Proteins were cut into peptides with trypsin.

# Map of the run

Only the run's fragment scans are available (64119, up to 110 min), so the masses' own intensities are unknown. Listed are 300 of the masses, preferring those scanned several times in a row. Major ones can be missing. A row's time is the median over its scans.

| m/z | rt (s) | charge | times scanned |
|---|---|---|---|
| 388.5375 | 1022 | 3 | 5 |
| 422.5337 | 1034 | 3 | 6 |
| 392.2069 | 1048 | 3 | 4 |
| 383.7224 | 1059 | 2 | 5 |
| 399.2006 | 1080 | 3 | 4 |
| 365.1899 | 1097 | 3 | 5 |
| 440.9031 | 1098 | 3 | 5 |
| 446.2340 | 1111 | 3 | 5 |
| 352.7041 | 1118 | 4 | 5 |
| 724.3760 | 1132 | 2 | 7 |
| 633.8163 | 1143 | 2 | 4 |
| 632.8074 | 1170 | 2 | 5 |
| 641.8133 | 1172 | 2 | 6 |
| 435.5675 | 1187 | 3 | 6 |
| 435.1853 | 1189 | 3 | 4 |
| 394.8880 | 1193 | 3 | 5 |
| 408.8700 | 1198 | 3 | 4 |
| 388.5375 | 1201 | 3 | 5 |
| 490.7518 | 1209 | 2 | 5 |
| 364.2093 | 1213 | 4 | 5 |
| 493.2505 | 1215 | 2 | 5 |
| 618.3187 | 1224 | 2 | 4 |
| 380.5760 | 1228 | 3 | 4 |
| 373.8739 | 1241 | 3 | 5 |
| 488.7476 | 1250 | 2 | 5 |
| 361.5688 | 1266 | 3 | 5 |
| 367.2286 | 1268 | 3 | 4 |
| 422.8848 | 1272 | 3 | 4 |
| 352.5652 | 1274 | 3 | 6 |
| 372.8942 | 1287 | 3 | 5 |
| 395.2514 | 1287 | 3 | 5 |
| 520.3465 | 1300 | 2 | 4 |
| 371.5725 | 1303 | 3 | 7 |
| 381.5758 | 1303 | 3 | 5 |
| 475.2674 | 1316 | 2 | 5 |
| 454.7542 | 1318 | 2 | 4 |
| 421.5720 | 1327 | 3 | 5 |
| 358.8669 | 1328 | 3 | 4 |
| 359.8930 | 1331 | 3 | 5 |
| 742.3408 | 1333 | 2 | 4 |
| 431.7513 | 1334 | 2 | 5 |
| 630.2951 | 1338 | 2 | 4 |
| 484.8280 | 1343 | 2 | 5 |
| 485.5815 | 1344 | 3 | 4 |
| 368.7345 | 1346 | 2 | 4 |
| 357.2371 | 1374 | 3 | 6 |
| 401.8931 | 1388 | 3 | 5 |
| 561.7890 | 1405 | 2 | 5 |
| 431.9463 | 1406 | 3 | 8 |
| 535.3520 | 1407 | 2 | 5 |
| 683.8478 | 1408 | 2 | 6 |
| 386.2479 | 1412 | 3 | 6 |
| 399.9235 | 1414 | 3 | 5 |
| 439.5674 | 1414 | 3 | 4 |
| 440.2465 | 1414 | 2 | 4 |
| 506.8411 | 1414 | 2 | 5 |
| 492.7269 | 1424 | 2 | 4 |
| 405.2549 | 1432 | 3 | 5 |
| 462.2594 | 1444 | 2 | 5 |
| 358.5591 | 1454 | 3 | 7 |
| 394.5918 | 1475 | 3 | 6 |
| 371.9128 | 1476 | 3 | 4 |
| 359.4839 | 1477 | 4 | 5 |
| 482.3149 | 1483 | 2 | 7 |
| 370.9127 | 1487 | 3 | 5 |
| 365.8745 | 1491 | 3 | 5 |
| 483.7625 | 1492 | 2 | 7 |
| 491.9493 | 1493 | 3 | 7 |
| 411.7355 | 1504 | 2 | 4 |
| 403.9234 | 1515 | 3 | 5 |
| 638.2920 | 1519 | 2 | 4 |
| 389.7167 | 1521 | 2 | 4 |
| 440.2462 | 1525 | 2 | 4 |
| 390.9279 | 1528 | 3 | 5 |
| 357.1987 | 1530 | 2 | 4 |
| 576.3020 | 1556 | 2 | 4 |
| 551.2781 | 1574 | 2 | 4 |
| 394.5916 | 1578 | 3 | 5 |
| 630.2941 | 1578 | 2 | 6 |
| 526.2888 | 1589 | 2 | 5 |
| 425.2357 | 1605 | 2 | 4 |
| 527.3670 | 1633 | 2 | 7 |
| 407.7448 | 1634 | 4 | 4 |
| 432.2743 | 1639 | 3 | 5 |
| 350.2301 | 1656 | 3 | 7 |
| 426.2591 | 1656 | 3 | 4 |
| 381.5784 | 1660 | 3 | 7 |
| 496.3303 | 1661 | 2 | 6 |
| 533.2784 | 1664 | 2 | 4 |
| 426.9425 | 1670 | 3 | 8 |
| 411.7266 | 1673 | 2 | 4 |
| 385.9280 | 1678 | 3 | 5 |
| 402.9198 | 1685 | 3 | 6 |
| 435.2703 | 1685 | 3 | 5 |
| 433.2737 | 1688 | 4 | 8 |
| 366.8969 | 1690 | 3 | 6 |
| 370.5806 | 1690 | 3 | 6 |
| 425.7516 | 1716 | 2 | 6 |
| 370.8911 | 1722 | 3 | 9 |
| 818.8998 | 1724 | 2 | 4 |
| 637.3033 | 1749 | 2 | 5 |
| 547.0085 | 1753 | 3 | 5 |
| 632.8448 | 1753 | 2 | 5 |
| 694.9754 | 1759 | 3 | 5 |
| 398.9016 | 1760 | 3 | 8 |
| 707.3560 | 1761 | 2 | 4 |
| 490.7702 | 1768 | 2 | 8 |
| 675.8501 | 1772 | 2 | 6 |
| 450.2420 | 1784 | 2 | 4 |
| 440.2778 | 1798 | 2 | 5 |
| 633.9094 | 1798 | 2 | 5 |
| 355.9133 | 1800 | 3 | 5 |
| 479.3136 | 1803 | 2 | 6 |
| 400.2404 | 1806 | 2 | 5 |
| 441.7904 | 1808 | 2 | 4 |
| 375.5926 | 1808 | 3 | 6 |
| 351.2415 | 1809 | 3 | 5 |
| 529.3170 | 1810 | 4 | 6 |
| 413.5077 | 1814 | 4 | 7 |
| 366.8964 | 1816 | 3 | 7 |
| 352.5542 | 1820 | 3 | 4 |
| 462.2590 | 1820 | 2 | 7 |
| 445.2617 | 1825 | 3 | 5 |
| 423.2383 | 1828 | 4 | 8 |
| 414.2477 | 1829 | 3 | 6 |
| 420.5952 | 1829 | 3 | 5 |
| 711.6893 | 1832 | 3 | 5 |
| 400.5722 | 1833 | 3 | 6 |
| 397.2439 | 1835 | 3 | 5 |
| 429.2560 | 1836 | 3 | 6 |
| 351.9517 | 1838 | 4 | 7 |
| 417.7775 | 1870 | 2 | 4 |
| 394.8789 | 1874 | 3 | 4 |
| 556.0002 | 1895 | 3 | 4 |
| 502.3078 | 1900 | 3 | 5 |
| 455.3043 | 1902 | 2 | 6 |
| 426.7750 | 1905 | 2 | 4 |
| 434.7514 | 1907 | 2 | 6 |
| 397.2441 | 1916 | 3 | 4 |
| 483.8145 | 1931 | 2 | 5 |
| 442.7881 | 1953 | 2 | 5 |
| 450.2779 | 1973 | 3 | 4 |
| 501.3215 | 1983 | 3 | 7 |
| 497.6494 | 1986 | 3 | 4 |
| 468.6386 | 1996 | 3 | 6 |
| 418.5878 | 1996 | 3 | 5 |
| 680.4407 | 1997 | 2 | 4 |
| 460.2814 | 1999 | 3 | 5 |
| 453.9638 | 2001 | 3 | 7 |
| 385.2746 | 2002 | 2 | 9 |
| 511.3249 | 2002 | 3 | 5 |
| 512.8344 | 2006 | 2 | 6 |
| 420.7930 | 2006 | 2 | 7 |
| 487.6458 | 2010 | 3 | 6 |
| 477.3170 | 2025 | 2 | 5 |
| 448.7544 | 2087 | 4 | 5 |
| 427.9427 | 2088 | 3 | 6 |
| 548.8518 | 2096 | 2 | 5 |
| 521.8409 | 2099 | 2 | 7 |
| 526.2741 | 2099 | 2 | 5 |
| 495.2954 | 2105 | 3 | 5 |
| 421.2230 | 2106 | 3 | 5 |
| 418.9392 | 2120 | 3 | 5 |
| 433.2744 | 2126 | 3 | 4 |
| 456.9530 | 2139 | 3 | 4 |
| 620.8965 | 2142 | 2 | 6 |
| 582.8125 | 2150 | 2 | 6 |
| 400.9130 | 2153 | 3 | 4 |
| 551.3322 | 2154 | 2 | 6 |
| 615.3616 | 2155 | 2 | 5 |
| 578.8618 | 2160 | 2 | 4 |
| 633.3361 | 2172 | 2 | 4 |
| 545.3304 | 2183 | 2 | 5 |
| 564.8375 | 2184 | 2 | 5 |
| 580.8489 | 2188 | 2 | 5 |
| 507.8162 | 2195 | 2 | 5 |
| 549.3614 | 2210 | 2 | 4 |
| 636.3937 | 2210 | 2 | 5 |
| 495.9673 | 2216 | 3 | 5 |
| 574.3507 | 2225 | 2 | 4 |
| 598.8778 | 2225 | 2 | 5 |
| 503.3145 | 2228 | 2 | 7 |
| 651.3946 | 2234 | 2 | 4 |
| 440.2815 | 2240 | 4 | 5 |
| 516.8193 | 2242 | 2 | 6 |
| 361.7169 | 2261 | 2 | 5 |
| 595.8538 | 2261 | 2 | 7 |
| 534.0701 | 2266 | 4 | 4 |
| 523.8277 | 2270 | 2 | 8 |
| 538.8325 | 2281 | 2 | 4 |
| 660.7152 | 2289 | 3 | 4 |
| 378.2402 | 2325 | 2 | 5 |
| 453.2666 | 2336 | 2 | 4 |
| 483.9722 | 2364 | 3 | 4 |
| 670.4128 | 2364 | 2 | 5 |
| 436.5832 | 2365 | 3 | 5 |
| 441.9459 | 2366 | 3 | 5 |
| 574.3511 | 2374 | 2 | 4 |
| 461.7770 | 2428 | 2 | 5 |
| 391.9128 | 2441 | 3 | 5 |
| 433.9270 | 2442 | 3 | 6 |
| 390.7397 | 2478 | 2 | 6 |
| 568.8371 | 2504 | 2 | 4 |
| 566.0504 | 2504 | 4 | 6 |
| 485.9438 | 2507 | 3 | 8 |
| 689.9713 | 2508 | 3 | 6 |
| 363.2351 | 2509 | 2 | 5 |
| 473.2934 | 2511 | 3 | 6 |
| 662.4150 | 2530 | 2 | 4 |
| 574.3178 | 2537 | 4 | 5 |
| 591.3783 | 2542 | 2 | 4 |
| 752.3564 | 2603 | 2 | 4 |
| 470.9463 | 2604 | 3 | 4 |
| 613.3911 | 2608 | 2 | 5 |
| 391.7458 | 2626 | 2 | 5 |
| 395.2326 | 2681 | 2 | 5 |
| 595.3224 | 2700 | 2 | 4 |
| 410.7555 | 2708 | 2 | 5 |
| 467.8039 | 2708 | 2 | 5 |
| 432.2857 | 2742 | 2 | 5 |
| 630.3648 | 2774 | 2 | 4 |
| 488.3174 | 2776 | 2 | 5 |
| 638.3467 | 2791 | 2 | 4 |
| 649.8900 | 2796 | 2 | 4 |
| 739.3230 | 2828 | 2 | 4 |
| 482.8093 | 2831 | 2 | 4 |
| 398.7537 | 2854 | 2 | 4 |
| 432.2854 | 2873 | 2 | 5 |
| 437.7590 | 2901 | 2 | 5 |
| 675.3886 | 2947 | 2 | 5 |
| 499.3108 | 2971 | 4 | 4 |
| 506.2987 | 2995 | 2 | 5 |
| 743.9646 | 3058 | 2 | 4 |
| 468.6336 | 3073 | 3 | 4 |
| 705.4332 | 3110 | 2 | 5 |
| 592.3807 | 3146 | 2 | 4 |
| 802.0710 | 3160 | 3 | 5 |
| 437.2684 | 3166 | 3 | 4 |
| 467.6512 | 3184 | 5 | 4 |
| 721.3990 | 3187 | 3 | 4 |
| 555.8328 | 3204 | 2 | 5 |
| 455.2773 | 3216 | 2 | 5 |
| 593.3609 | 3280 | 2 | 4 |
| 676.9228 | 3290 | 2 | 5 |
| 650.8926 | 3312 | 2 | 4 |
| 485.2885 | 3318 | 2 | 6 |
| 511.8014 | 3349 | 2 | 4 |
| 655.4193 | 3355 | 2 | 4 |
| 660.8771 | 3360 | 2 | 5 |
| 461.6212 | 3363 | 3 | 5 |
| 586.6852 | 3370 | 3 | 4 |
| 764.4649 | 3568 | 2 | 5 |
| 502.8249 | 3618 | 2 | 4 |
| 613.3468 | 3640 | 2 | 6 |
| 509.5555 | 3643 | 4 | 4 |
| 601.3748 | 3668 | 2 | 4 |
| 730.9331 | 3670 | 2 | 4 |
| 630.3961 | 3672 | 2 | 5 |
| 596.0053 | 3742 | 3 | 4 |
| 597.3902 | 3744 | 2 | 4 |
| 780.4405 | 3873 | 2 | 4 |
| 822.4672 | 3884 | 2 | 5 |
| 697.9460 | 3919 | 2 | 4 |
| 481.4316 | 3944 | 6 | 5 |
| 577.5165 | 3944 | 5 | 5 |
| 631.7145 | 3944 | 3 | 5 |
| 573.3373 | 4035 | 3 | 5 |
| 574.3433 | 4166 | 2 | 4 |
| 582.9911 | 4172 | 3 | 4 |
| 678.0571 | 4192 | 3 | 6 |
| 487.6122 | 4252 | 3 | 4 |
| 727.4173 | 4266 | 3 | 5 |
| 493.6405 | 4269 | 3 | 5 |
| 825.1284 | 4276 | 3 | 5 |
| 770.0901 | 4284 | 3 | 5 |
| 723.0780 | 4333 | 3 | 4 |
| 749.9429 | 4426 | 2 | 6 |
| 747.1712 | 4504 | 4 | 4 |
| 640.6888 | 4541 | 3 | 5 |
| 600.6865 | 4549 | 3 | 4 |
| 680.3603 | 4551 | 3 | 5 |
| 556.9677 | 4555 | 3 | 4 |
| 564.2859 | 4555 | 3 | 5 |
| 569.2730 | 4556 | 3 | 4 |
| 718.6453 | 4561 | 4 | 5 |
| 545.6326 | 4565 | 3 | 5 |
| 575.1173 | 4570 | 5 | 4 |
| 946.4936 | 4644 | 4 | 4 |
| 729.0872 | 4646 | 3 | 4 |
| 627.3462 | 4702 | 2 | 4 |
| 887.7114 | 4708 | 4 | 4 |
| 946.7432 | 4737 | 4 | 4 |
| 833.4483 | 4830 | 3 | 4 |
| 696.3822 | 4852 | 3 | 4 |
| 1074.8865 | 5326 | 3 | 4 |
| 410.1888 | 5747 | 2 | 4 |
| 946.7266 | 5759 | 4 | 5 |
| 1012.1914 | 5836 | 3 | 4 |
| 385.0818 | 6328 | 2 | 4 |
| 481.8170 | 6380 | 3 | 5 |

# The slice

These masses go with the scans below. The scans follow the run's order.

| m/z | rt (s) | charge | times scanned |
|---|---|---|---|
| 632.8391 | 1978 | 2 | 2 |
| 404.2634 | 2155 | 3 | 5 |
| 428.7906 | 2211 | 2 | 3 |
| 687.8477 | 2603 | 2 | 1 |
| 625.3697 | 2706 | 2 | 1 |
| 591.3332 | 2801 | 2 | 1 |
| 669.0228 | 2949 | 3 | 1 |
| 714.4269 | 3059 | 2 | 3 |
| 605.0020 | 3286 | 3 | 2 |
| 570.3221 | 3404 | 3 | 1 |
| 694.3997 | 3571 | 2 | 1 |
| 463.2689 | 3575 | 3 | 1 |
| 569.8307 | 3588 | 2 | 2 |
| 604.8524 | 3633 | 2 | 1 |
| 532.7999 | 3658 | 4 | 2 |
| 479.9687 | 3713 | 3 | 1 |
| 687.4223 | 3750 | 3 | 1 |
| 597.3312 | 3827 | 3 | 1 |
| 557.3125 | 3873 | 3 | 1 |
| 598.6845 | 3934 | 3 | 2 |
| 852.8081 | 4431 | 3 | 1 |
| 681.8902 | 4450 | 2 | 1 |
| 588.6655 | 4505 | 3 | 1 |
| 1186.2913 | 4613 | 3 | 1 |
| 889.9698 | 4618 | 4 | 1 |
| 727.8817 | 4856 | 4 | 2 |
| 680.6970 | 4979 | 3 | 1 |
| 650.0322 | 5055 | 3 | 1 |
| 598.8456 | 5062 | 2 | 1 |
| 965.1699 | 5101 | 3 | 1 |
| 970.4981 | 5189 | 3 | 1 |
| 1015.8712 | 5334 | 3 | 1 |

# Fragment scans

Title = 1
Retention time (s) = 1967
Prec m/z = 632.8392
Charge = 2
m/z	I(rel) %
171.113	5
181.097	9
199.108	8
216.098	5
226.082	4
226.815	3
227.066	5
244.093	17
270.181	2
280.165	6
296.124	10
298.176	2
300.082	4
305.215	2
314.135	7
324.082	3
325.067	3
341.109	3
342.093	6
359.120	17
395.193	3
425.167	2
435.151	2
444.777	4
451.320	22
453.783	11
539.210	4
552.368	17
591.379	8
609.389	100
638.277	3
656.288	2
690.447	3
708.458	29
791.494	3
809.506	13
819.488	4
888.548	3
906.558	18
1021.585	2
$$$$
Peaks accounted for: 171.11 -> internal PT-CO, 181.10 -> internal PT-H2O, 199.11 -> internal PT, 216.10 -> a2, 226.08 -> b2-H2O, 227.07 -> b2-NH3, 244.09 -> b2, 280.17 -> internal PTV-H2O, 296.12 -> internal DPT-H2O, 298.18 -> internal PTV, 305.22 -> cleaved tag, 314.14 -> internal DPT, 341.11 -> b3-H2O, 342.09 -> b3-NH3, 359.12 -> b3, 444.78 -> y6-H2O++, 451.32 -> y1, 453.78 -> y6++, 539.21 -> b5-H2O, 552.37 -> y2, 591.38 -> y3-H2O, 609.39 -> y3, 638.28 -> b6-H2O, 656.29 -> b6, 690.45 -> y4-H2O, 708.46 -> y4, 791.49 -> y5-H2O, 809.51 -> y5, 888.55 -> y6-H2O, 906.56 -> y6, 1021.59 -> y7
Plausible peptides: {"NEDPTVGTK(tmtpro)": "near certain"}

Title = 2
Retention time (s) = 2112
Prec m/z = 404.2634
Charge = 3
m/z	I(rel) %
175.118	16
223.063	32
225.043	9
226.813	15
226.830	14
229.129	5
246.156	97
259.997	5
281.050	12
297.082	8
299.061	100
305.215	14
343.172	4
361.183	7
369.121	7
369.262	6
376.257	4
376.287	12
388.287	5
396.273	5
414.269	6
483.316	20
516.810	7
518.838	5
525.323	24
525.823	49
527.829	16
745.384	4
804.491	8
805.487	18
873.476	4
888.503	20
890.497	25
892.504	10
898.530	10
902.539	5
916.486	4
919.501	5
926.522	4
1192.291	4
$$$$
Peaks accounted for: no ion series assigned
Plausible peptides: unidentified

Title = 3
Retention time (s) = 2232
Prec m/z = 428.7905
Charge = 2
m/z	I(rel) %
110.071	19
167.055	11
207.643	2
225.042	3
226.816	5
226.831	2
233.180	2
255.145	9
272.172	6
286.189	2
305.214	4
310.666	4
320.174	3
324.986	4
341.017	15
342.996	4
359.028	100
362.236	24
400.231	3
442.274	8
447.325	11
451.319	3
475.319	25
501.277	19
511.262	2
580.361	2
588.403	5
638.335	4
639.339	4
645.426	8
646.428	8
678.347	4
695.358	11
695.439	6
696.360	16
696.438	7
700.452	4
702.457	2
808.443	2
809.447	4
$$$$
Peaks accounted for: no ion series assigned
Plausible peptides: unidentified
A peptide near this m/z would explain some peaks: (tmtpro)-GLIGHTQPR (3+), giving 272.17 -> y2, 400.23 -> y3, 475.32 -> b2, 501.28 -> y4, 588.40 -> b3, 638.34 -> y5, 645.43 -> b4, 695.36 -> y6, 808.44 -> y7

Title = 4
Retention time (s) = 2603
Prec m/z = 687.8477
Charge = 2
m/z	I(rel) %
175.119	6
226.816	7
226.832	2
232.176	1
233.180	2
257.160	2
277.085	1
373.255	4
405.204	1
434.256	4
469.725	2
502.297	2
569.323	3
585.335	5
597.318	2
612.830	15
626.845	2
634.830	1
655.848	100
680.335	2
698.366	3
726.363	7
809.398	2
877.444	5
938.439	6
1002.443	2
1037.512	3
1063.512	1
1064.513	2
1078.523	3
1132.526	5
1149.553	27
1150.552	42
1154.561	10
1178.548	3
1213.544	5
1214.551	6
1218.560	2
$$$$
Peaks accounted for: 175.12 -> y1, 257.16 -> y2-NH3, 373.26 -> y3, 434.26 -> b1, 502.30 -> y4, 569.32 -> a2, 585.34 -> y5-CH4SO, 597.32 -> b2, 655.85 -> precursor-CH4SO++, 698.37 -> a3, 726.36 -> b3, 809.40 -> b4-CH4SO, 877.44 -> y7-CH4SO, 938.44 -> b5-CH4SO, 1002.44 -> b5, 1037.51 -> b6-CH4SO
Plausible peptides: {"(tmtpro)-EYEM(ox)EVVR": "very likely"}

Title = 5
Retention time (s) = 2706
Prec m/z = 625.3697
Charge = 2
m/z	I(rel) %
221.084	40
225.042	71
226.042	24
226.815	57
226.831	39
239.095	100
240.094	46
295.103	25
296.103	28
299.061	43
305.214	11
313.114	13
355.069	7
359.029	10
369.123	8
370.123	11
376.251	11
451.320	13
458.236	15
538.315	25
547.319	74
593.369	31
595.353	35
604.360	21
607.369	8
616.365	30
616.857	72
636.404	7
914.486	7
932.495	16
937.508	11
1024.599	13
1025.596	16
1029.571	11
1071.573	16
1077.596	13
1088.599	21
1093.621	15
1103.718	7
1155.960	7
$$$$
Peaks accounted for: 305.21 -> cleaved tag, 376.25 -> b1, 458.24 -> y4, 538.32 -> b7++, 616.37 -> precursor-H2O++, 616.86 -> precursor-NH3++, 636.40 -> b3
Plausible peptides: {"(tmtpro)-AIFRPGER": "very likely"}

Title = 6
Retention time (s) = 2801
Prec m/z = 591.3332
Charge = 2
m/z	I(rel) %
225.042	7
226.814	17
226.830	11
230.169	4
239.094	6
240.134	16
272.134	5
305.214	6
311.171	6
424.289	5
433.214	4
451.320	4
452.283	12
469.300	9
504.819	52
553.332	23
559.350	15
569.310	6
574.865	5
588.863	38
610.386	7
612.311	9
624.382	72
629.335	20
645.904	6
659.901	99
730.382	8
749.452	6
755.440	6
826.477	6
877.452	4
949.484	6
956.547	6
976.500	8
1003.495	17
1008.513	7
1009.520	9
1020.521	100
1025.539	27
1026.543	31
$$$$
Peaks accounted for: 272.13 -> y2-NH3, 305.21 -> cleaved tag, 424.29 -> a1, 433.21 -> y4, 452.28 -> b1, 553.33 -> b2, 612.31 -> y6-NH3, 629.34 -> y6, 730.38 -> y7, 749.45 -> b4
Plausible peptides: {"(tmtpro)-FTPVGSNR": "very likely"}

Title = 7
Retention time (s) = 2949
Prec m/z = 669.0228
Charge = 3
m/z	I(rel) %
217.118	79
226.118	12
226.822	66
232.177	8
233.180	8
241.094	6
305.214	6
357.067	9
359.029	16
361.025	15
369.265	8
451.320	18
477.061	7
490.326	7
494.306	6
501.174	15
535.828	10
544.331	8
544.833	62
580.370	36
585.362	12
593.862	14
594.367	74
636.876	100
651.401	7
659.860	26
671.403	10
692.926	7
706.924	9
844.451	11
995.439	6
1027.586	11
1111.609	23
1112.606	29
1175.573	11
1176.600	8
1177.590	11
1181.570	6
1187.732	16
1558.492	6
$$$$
Peaks accounted for: 217.12 -> y2, 305.21 -> cleaved tag, 369.27 -> b1++, 494.31 -> b3++, 501.17 -> internal PQC(cam)D, 535.83 -> b4-H2O++, 544.83 -> b4++, 585.36 -> b5-H2O++, 594.37 -> b5++, 706.92 -> b7++, 844.45 -> b9++, 1187.73 -> b5
Plausible peptides: {"(tmtpro)-K(tmtpro)SYTVPQC(cam)DTPT": "near certain"}

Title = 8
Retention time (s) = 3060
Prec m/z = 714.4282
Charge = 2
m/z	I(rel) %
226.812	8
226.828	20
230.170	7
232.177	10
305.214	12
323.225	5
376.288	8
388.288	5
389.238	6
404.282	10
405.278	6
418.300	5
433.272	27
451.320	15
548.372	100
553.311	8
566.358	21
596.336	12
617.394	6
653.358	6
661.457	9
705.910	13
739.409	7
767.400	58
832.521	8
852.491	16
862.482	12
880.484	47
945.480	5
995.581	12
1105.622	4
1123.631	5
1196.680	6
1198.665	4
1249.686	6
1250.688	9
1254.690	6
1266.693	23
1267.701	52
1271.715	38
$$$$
Peaks accounted for: 305.21 -> cleaved tag, 405.28 -> a1, 433.27 -> b1, 451.32 -> y1, 548.37 -> y2, 596.34 -> b2, 653.36 -> b3, 661.46 -> y3, 705.91 -> precursor-NH3++, 739.41 -> a4, 767.40 -> b4, 832.52 -> y5, 852.49 -> a5, 880.48 -> b5, 995.58 -> y6
Plausible peptides: {"(tmtpro)-QYGNIPK(tmtpro)": "near certain"}

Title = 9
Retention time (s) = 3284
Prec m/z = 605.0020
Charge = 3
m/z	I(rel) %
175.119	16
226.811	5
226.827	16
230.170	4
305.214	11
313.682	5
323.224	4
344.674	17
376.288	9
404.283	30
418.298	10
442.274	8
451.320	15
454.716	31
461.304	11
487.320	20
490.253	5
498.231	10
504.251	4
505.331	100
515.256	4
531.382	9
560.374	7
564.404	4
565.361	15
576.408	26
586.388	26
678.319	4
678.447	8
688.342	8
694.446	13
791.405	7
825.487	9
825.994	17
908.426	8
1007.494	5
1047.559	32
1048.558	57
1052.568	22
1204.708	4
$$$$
Peaks accounted for: 305.21 -> cleaved tag, 344.67 -> b3++, 442.27 -> b1, 451.32 -> y1, 454.72 -> b5++, 504.25 -> b6++, 565.36 -> y2, 678.45 -> y3, 688.34 -> b3, 908.43 -> b5, 1007.49 -> b6
Plausible peptides: {"(tmtpro)-HMDYGVQINK(tmtpro)": "near certain"}

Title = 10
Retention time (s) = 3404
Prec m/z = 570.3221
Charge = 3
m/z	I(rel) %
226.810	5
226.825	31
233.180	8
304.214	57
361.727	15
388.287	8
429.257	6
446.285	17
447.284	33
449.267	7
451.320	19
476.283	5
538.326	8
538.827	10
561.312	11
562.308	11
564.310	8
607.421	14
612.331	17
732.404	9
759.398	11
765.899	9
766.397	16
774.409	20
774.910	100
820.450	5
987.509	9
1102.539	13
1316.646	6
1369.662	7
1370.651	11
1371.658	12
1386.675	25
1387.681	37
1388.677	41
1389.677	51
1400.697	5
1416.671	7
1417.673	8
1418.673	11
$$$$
Peaks accounted for: 304.21 -> y2++, 361.73 -> y3++, 449.27 -> b2, 607.42 -> y2, 612.33 -> b3, 759.40 -> b4, 820.45 -> y4-NH3, 987.51 -> b6, 1102.54 -> b7
Plausible peptides: {"(tmtpro)-GSYFLDDK(tmtpro)R": "near certain"}

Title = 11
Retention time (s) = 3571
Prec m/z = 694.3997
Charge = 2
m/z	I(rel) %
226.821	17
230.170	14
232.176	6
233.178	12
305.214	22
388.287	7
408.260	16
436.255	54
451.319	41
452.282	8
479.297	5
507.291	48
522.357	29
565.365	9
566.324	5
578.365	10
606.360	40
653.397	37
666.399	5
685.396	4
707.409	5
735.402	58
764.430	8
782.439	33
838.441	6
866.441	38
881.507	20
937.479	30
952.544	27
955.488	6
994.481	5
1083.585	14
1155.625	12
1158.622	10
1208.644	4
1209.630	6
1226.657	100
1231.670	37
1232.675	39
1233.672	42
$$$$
Peaks accounted for: 305.21 -> cleaved tag, 408.26 -> a1, 436.26 -> b1, 451.32 -> y1, 479.30 -> a2, 507.29 -> b2, 522.36 -> y2, 578.37 -> a3, 606.36 -> b3, 653.40 -> y3, 685.40 -> precursor-H2O++, 707.41 -> a4, 735.40 -> b4, 764.43 -> y4-H2O, 782.44 -> y4, 866.44 -> b5, 881.51 -> y5, 937.48 -> b6, 952.54 -> y6
Plausible peptides: {"(tmtpro)-MAVEMAK(tmtpro)": "near certain"}

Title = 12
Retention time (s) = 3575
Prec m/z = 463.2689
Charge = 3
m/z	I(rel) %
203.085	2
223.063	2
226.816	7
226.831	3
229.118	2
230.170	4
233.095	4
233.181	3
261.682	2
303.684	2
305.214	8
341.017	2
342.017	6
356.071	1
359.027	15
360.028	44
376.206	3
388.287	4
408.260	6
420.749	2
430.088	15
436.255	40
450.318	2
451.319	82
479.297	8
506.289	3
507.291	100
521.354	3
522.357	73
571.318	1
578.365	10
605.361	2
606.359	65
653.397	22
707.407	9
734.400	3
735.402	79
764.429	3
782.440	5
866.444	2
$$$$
Same neutral mass as scan 11, in a different charge state and at about the same time. The peaks in common include that scan's b2, b3, b4, b5, y1, y2, y3 and y4.
Peaks accounted for: 203.09 -> internal MA, 229.12 -> internal VE, 261.68 -> y2++, 305.21 -> cleaved tag, 408.26 -> a1, 436.26 -> b1, 451.32 -> y1, 479.30 -> a2, 507.29 -> b2, 522.36 -> y2, 578.37 -> a3, 606.36 -> b3, 653.40 -> y3, 707.41 -> a4, 735.40 -> b4, 764.43 -> y4-H2O, 782.44 -> y4, 866.44 -> b5
Plausible peptides: {"(tmtpro)-MAVEMAK(tmtpro)": "near certain"}

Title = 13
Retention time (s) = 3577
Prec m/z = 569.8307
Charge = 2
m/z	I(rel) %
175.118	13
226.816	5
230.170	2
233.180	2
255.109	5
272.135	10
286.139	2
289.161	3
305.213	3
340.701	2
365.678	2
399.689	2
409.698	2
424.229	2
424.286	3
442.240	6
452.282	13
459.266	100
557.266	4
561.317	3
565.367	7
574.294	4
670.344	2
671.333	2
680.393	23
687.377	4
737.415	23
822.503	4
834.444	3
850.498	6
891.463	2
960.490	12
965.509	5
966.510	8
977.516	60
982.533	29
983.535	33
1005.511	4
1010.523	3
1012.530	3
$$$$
Peaks accounted for: 175.12 -> y1, 272.14 -> y2-NH3, 286.14 -> internal IDG, 289.16 -> y2, 305.21 -> cleaved tag, 424.29 -> a1, 442.24 -> y4-NH3, 452.28 -> b1, 459.27 -> y4, 557.27 -> y5-NH3, 561.32 -> precursor-NH3++, 565.37 -> b2, 574.29 -> y5, 680.39 -> b3, 687.38 -> y6, 737.42 -> b4, 822.50 -> a5, 850.50 -> b5
Plausible peptides: {"(tmtpro)-FIDGINR": "likely", "(tmtpro)-FIDGLNR": "long shot"}
The sequence fits with Ile and with Leu.

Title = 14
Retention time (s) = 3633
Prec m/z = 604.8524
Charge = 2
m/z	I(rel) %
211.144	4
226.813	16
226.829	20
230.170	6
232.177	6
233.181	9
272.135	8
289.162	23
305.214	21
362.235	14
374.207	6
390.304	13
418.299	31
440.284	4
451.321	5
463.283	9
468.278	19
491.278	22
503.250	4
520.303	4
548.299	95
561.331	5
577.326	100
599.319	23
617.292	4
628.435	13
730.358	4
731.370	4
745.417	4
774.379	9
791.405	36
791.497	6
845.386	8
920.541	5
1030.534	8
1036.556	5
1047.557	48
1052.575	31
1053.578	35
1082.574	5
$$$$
Peaks accounted for: 272.14 -> y2-NH3, 289.16 -> y2, 305.21 -> cleaved tag, 374.21 -> internal PIY, 390.30 -> a1, 418.30 -> b1, 503.25 -> internal PIYE, 617.29 -> internal PIYEN, 628.44 -> b3, 774.38 -> y6-NH3, 791.41 -> y6, 791.50 -> b4, 920.54 -> b5
Plausible peptides: {"(tmtpro)-LPIYENR": "likely", "(tmtpro)-LPLYENR": "long shot"}
The sequence fits with Ile and with Leu.

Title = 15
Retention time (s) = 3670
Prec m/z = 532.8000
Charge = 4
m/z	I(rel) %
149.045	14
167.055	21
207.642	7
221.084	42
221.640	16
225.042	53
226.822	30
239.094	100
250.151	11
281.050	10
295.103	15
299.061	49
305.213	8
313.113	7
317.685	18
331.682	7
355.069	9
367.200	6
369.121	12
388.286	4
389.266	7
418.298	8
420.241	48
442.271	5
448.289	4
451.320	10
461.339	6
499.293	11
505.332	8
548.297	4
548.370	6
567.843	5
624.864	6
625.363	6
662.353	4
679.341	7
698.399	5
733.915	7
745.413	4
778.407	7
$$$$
Peaks accounted for: 221.64 -> b1++, 250.15 -> b2++, 305.21 -> cleaved tag, 331.68 -> b3++, 367.20 -> b4++, 389.27 -> y4++, 442.27 -> b1, 499.29 -> b2, 567.84 -> y7++, 624.86 -> y8++, 625.36 -> y8++ 13C, 662.35 -> b3, 698.40 -> y9++, 733.92 -> y10++
Plausible peptides: {"(tmtpro)-HGYAFNELDLGK(tmtpro)R": "very likely"}

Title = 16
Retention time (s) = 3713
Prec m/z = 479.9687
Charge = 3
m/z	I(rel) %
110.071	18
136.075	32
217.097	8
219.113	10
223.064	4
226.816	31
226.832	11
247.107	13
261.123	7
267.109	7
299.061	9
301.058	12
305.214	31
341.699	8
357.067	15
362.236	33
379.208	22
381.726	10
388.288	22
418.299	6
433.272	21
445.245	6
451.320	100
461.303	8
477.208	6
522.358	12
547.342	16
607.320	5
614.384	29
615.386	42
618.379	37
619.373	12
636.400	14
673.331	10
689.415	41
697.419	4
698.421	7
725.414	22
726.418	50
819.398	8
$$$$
Peaks accounted for: 305.21 -> cleaved tag, 418.30 -> b1, 451.32 -> y1, 522.36 -> y2, 547.34 -> b2, 618.38 -> b3, 619.37 -> y3-NH3, 636.40 -> y3, 689.42 -> b4
Plausible peptides: {"(tmtpro)-LEAAINAK(tmtpro)": "near certain"}

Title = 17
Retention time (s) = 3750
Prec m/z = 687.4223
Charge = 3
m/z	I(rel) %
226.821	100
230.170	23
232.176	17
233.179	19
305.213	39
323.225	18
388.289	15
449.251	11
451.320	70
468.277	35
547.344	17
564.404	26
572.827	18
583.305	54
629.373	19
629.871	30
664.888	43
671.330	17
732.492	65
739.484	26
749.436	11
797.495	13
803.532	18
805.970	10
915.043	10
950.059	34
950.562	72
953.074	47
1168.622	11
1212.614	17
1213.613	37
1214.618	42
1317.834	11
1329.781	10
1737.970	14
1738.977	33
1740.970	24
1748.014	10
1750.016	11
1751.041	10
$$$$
Peaks accounted for: 305.21 -> cleaved tag, 451.32 -> y1, 468.28 -> b1, 564.40 -> y2, 572.83 -> b4++, 583.31 -> b2, 629.37 -> b5++, 664.89 -> b6++, 732.49 -> y4, 739.48 -> y8++, 803.53 -> y5
Plausible peptides: {"(tmtpro)-YN(deam)K(tmtpro)EIAPALK(tmtpro)": "near certain"}

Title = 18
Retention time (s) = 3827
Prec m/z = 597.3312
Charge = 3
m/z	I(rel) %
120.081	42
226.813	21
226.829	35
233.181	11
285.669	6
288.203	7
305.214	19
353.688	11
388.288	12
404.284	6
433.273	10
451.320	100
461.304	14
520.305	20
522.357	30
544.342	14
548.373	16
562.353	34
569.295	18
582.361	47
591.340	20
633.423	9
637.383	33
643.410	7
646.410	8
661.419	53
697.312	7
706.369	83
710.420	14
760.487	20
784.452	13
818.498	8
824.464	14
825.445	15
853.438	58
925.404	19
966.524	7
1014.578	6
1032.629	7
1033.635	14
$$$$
Peaks accounted for: 120.08 -> imm F, 305.21 -> cleaved tag, 451.32 -> y1, 520.31 -> b2, 582.36 -> y2, 591.34 -> b3, 706.37 -> b4, 710.42 -> y4, 824.46 -> y5, 825.45 -> a5, 853.44 -> b5, 966.52 -> b6
Plausible peptides: {"(tmtpro)-SQADFINGAMK(tmtpro)": "near certain"}

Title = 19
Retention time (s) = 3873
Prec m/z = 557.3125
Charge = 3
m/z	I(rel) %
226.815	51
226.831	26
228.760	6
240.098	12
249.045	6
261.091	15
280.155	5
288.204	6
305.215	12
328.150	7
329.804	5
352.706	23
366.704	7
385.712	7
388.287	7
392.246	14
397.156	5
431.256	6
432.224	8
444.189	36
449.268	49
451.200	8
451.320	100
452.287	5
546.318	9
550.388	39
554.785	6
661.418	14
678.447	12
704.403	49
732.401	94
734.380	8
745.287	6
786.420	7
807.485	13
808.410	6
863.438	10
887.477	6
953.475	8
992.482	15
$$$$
Peaks accounted for: 261.09 -> internal ME, 305.22 -> cleaved tag, 392.25 -> b1, 431.26 -> b2-H2O, 449.27 -> b2, 451.32 -> y1, 546.32 -> b3, 550.39 -> y2, 661.42 -> y3-NH3, 678.45 -> y3, 704.40 -> a4, 732.40 -> b4, 807.49 -> y4, 863.44 -> b5, 992.48 -> b6
Plausible peptides: {"(tmtpro)-SGPWMEQVK(tmtpro)": "near certain"}

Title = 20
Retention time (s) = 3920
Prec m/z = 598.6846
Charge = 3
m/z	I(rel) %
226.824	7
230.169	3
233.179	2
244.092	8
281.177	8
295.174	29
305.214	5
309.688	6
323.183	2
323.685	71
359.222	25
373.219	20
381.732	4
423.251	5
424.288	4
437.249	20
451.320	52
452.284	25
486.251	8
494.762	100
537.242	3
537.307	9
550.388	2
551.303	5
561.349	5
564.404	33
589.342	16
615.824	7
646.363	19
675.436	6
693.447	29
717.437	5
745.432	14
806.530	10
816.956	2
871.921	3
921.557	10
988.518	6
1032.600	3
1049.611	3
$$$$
Peaks accounted for: 244.09 -> internal QD, 295.17 -> b2++, 305.21 -> cleaved tag, 323.69 -> b3++, 373.22 -> b4++, 424.29 -> a1, 437.25 -> b5++, 451.32 -> y1, 452.28 -> b1, 486.25 -> b6-NH3++, 494.76 -> b6++, 551.30 -> b7++, 561.35 -> a2, 564.40 -> y2, 589.34 -> b2, 615.82 -> b8++, 646.36 -> b3, 675.44 -> y3-H2O, 693.45 -> y3, 717.44 -> a4, 745.43 -> b4, 806.53 -> y4, 921.56 -> y5, 988.52 -> b6, 1049.61 -> y6
Plausible peptides: {"(tmtpro)-FHGVQDIEIK(tmtpro)": "near certain"}

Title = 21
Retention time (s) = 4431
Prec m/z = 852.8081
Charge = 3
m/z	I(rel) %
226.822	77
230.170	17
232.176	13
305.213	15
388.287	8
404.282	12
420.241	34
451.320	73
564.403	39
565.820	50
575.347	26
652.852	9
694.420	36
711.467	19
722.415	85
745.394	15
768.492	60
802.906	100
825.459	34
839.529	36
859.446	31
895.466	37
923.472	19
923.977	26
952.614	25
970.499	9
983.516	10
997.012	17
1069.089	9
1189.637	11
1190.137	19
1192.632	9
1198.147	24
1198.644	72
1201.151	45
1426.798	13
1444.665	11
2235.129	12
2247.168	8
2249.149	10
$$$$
Peaks accounted for: 305.21 -> cleaved tag, 420.24 -> b1, 451.32 -> y1, 564.40 -> y2, 565.82 -> b4++, 652.85 -> b6++, 711.47 -> y3, 745.39 -> b8++, 768.49 -> y4, 802.91 -> b9++, 839.53 -> y5, 859.45 -> b10++, 923.47 -> b12++, 923.98 -> b12++ 13C, 952.61 -> y6, 997.01 -> b13++, 1069.09 -> y14++
Plausible peptides: {"(tmtpro)-DYK(tmtpro)DSSGQDLAGFLK(tmtpro)": "near certain"}

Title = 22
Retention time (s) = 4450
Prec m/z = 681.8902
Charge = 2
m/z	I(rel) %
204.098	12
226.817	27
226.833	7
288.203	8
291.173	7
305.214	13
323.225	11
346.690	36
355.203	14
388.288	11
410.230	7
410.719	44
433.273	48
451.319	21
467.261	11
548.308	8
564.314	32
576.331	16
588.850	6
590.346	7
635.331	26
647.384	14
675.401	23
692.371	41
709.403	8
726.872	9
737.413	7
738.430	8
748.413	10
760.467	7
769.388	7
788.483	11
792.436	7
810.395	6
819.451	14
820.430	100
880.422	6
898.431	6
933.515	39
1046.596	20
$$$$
Peaks accounted for: 204.10 -> y2, 305.21 -> cleaved tag, 433.27 -> b1, 564.31 -> b2, 692.37 -> b3, 792.44 -> a4, 820.43 -> b4, 933.52 -> b5, 1046.60 -> b6
Plausible peptides: {"(tmtpro)-QMQQILINA": "near certain"}
Apparently also in the isolation window: (tmtpro)-VGDVILDVNK(tmtpro)QPVDTAK(tmtpro) (4+), giving 451.32 -> y1, 576.33 -> b3, 675.40 -> b4, 738.43 -> y4, 788.48 -> b5

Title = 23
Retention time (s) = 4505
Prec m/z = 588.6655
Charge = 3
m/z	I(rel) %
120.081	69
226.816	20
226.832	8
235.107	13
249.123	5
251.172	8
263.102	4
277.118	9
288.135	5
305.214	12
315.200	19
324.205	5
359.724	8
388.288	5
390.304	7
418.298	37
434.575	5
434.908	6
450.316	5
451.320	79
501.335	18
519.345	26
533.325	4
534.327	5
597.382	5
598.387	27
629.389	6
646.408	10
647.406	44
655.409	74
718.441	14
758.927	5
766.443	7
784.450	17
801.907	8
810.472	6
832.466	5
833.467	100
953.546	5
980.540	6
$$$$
Peaks accounted for: 120.08 -> imm F, 235.11 -> internal DF-CO, 249.12 -> internal FE-CO, 263.10 -> internal DF, 277.12 -> internal FE, 305.21 -> cleaved tag, 390.30 -> a1, 418.30 -> b1, 451.32 -> y1, 501.34 -> b2-H2O, 519.35 -> b2, 598.39 -> y2, 629.39 -> b3-H2O, 647.41 -> b3, 655.41 -> y3, 718.44 -> b4, 766.44 -> y4-H2O, 784.45 -> y4, 833.47 -> b5, 980.54 -> b6
Plausible peptides: {"(tmtpro)-LTQADFEGFK(tmtpro)": "near certain"}

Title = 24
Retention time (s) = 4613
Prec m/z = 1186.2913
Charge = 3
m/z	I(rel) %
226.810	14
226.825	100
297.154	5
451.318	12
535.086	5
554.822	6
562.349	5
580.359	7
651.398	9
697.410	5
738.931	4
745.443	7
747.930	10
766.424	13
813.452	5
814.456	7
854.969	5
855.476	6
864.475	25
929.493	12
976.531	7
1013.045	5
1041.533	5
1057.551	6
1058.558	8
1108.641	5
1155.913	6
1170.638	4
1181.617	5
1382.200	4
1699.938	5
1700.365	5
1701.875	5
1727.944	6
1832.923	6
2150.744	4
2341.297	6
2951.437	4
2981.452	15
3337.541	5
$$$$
Peaks accounted for: 297.15 -> internal PQA, 451.32 -> y1, 554.82 -> b8++, 562.35 -> y2-H2O, 580.36 -> y2, 651.40 -> y3, 697.41 -> b11++, 738.93 -> b12-H2O++, 747.93 -> b12++, 766.42 -> y4, 813.45 -> b13++, 854.97 -> b14-H2O++, 855.48 -> b14-NH3++, 929.49 -> y5, 976.53 -> b16++, 1057.55 -> y6, 1058.56 -> y6 13C, 1108.64 -> b8, 1170.64 -> y7
Plausible peptides: {"(tmtpro)-GAPRPLPDTLATMTPQAYNSIQYDAEK(tmtpro)": "very likely"}

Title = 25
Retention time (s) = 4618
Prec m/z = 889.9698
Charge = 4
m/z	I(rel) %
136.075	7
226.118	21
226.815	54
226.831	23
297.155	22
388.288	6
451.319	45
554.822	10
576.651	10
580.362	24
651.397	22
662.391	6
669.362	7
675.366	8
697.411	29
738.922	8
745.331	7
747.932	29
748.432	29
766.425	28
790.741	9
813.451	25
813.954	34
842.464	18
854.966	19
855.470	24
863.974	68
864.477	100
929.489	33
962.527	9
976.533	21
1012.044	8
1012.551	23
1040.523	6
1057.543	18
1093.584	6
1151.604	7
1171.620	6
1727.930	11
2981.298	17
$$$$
Same neutral mass as scan 24, at another charge and at about the same time. Shared peaks include scan 24's b13++, b16++, y1, y2, y3, y4, y5 and y6.
Peaks accounted for: 136.08 -> imm Y, 226.12 -> internal PQ, 297.16 -> internal PQA, 451.32 -> y1, 554.82 -> b8++, 580.36 -> y2, 651.40 -> y3, 697.41 -> b11++, 738.92 -> b12-H2O++, 747.93 -> b12++, 748.43 -> b12++ 13C, 766.43 -> y4, 813.45 -> b13++, 813.95 -> b13++ 13C, 854.97 -> b14-H2O++, 855.47 -> b14-NH3++, 863.97 -> b14++, 864.48 -> b14++ 13C, 929.49 -> y5, 976.53 -> b16++, 1012.04 -> b17++, 1040.52 -> y6-NH3, 1057.54 -> y6, 1093.58 -> b18++
Plausible peptides: {"(tmtpro)-GAPRPLPDTLATMTPQAYNSIQYDAEK(tmtpro)": "near certain"}

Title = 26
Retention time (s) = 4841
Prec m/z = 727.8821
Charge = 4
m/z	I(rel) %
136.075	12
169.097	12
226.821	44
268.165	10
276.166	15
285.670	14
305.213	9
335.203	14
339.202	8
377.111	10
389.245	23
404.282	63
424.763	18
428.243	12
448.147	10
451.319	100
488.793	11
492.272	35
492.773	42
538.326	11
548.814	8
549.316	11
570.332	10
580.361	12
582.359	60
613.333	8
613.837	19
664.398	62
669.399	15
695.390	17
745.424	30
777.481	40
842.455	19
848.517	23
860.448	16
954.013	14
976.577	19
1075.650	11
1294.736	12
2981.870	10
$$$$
Peaks accounted for: 136.08 -> imm Y, 169.10 -> internal AP, 268.17 -> internal PAV, 305.21 -> cleaved tag, 339.20 -> internal APAV, 377.11 -> internal M(ox)ND, 404.28 -> b1, 448.15 -> internal M(ox)NDA, 451.32 -> y1, 582.36 -> y2, 664.40 -> b3, 745.42 -> y3, 777.48 -> b4, 848.52 -> b5, 860.45 -> y4, 976.58 -> b6, 1075.65 -> b7
Plausible peptides: {"(tmtpro)-VPYIAQVM(ox)NDAPAVASTDYMK(tmtpro)": "near certain"}

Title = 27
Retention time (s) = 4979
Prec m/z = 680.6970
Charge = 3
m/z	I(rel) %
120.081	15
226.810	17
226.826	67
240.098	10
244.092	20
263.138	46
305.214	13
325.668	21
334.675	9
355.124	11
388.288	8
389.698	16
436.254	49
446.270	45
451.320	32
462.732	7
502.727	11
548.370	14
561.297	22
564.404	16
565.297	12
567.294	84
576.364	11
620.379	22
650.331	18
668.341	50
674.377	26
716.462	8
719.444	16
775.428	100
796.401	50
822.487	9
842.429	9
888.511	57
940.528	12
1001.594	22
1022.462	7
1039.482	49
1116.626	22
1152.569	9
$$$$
Peaks accounted for: 244.09 -> internal QD, 305.21 -> cleaved tag, 436.25 -> b1, 446.27 -> y4, 561.30 -> y5, 567.29 -> b2, 650.33 -> b3-H2O, 668.34 -> b3, 674.38 -> y6, 775.43 -> y7, 796.40 -> b4, 888.51 -> y8, 1001.59 -> y9, 1022.46 -> b6-NH3, 1039.48 -> b6, 1116.63 -> y10, 1152.57 -> b7
Plausible peptides: {"(tmtpro)-MMTQQDLITIDALSR": "near certain"}

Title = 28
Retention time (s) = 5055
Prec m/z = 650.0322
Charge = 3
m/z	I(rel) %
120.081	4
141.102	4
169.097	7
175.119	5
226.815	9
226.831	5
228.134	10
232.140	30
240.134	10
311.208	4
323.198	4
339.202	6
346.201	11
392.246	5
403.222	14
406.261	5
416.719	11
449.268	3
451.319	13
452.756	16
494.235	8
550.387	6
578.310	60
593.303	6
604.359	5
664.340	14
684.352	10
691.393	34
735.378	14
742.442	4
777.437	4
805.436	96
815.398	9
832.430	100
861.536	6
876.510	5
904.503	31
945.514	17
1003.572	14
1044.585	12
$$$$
Peaks accounted for: 120.08 -> imm F, 141.10 -> internal PA-CO, 169.10 -> internal PA, 175.12 -> y1, 228.13 -> internal IN, 232.14 -> y2, 240.13 -> internal PAA, 339.20 -> internal PAAV, 392.25 -> b1, 416.72 -> y8++, 449.27 -> b2, 494.24 -> y4, 578.31 -> b3, 593.30 -> y5, 664.34 -> y6, 691.39 -> b4, 735.38 -> y7, 777.44 -> a5, 805.44 -> b5, 815.40 -> y8-NH3, 832.43 -> y8, 876.51 -> a6, 904.50 -> b6, 945.51 -> y9, 1003.57 -> b7, 1044.59 -> y10
Plausible peptides: {"(tmtpro)-SGEINVVIPAAVFDGR": "near certain"}

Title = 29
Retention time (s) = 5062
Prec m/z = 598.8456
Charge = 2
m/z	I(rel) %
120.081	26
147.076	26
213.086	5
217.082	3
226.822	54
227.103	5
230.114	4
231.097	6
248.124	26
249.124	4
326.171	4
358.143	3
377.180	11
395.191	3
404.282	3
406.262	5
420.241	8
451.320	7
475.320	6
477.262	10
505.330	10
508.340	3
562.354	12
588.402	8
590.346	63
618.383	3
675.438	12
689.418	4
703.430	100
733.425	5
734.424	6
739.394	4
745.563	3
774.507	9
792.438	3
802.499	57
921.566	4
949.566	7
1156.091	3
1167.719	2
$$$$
Peaks accounted for: 120.08 -> imm F, 147.08 -> y1, 230.11 -> y2-H2O, 231.10 -> y2-NH3, 248.12 -> y2, 249.12 -> internal FT, 377.18 -> y3-H2O, 395.19 -> y3, 420.24 -> b1, 477.26 -> b2, 562.35 -> a3, 590.35 -> b3, 675.44 -> a4, 703.43 -> b4, 774.51 -> a5, 802.50 -> b5, 921.57 -> a6, 949.57 -> b6
Plausible peptides: {"(tmtpro)-DGLLVFTQ": "near certain"}

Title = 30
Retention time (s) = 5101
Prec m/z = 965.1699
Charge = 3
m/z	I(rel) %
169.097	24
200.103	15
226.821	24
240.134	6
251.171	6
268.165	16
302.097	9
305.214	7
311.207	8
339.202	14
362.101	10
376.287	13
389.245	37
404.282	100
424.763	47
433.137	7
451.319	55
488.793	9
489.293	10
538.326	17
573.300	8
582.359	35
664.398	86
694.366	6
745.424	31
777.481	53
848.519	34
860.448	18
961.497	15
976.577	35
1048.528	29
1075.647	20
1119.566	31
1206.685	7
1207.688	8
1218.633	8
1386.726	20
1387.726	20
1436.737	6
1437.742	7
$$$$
Compared with scan 26, the neutral mass is about 15.01 Da lighter. Shared peaks include scan 26's b4, b5, b6, b7, y1, y2, y3 and y4.
Peaks accounted for: 169.10 -> internal AP, 200.10 -> internal AQ, 240.13 -> internal APA, 268.17 -> internal PAV, 302.10 -> internal N(deam)DA, 305.21 -> cleaved tag, 339.20 -> internal APAV, 362.10 -> internal MN(deam)D, 376.29 -> a1, 404.28 -> b1, 433.14 -> internal MN(deam)DA, 451.32 -> y1, 573.30 -> internal PYIAQ, 582.36 -> y2, 664.40 -> b3, 745.42 -> y3, 777.48 -> b4, 848.52 -> b5, 860.45 -> y4, 961.50 -> y5, 976.58 -> b6, 1048.53 -> y6, 1075.65 -> b7, 1119.57 -> y7, 1206.69 -> b8, 1207.69 -> b8 13C, 1218.63 -> y8, 1386.73 -> y10, 1387.73 -> y10 13C, 1436.74 -> b10, 1437.74 -> b10 13C
Plausible peptides: {"(tmtpro)-VPYIAQVMN(deam)DAPAVASTDYMK(tmtpro)": "very likely"}

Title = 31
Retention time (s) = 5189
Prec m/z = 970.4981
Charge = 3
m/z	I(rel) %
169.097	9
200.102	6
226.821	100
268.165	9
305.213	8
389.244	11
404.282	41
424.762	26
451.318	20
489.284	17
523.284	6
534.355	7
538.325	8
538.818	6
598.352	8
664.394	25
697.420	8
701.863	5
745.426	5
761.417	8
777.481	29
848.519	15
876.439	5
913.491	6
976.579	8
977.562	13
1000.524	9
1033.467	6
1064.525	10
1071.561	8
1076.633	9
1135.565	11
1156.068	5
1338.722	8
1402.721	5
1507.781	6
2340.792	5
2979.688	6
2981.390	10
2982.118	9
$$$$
Against scan 26, this peptide measures about 0.97 Da heavier. The peaks in common include that scan's b1, b3, b4, b5 and y1. Shifted by that mass: that scan's b6 to 977.56, b7 to 1076.63.
Peaks accounted for: 169.10 -> internal AP, 268.17 -> internal PAV, 305.21 -> cleaved tag, 404.28 -> b1, 451.32 -> y1, 534.36 -> y2-CH4SO, 598.35 -> y2, 664.39 -> b3, 697.42 -> y3-CH4SO, 701.86 -> y10++, 761.42 -> y3, 777.48 -> b4, 848.52 -> b5, 876.44 -> y4, 913.49 -> y5-CH4SO, 977.56 -> b6, 1000.52 -> y6-CH4SO, 1064.53 -> y6, 1071.56 -> y7-CH4SO, 1076.63 -> b7, 1135.57 -> y7, 1338.72 -> y10-CH4SO, 1402.72 -> y10, 1507.78 -> b11
Plausible peptides: {"(tmtpro)-VPYIAQ(deam)VMNDAPAVASTDYM(ox)K(tmtpro)": "near certain"}

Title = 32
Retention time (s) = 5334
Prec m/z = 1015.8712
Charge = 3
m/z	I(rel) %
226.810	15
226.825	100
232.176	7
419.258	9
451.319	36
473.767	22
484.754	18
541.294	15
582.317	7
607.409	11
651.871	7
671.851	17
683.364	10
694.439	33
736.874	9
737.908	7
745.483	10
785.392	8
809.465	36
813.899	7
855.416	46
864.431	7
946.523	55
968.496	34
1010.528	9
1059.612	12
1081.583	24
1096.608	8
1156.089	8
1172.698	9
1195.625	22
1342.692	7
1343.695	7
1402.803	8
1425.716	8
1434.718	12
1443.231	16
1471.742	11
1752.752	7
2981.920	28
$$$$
Peaks accounted for: 419.26 -> b1, 451.32 -> y1, 473.77 -> y6++, 582.32 -> b2, 607.41 -> y3, 683.36 -> b3, 694.44 -> y4, 809.47 -> y5, 855.42 -> b5, 946.52 -> y6, 968.50 -> b6, 1059.61 -> y7, 1081.58 -> b7, 1172.70 -> y8, 1195.63 -> b8, 1342.69 -> b9, 1343.70 -> b9 13C, 1402.80 -> y10, 1471.74 -> b10
Plausible peptides: {"(tmtpro)-NYTGDILNFETATELLHDSGVK(tmtpro)": "near certain"}

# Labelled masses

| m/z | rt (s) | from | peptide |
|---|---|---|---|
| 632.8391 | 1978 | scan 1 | NEDPTVGTK(tmtpro) |
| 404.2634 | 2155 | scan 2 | unassigned |
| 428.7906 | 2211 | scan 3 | unassigned |
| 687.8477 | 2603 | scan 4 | (tmtpro)-EYEM(ox)EVVR |
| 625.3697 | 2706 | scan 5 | (tmtpro)-AIFRPGER |
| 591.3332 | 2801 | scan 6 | (tmtpro)-FTPVGSNR |
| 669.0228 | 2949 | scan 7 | (tmtpro)-K(tmtpro)SYTVPQC(cam)DTPT |
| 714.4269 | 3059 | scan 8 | (tmtpro)-QYGNIPK(tmtpro) |
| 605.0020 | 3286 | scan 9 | (tmtpro)-HMDYGVQINK(tmtpro) |
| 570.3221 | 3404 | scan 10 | (tmtpro)-GSYFLDDK(tmtpro)R |
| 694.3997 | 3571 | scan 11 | (tmtpro)-MAVEMAK(tmtpro) |
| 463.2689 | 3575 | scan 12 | (tmtpro)-MAVEMAK(tmtpro) |
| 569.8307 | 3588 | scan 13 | (tmtpro)-FIDGINR (I or L uncertain) |
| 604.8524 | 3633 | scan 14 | (tmtpro)-LPIYENR (I or L uncertain) |
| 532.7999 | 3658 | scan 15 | (tmtpro)-HGYAFNELDLGK(tmtpro)R |
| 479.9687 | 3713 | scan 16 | (tmtpro)-LEAAINAK(tmtpro) |
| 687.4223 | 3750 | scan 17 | (tmtpro)-YN(deam)K(tmtpro)EIAPALK(tmtpro) |
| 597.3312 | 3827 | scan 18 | (tmtpro)-SQADFINGAMK(tmtpro) |
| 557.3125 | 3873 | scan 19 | (tmtpro)-SGPWMEQVK(tmtpro) |
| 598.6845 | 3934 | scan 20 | (tmtpro)-FHGVQDIEIK(tmtpro) |
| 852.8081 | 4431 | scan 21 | (tmtpro)-DYK(tmtpro)DSSGQDLAGFLK(tmtpro) |
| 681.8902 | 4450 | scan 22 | (tmtpro)-QMQQILINA |
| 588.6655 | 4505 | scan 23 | (tmtpro)-LTQADFEGFK(tmtpro) |
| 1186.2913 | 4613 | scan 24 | (tmtpro)-GAPRPLPDTLATMTPQAYNSIQYDAEK(tmtpro) |
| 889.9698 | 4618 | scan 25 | (tmtpro)-GAPRPLPDTLATMTPQAYNSIQYDAEK(tmtpro) |
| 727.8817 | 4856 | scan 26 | (tmtpro)-VPYIAQVM(ox)NDAPAVASTDYMK(tmtpro) |
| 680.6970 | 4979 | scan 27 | (tmtpro)-MMTQQDLITIDALSR |
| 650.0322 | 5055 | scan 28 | (tmtpro)-SGEINVVIPAAVFDGR |
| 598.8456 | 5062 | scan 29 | (tmtpro)-DGLLVFTQ |
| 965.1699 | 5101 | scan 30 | (tmtpro)-VPYIAQVMN(deam)DAPAVASTDYMK(tmtpro) |
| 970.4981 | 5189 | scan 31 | (tmtpro)-VPYIAQ(deam)VMNDAPAVASTDYM(ox)K(tmtpro) |
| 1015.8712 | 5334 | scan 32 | (tmtpro)-NYTGDILNFETATELLHDSGVK(tmtpro) |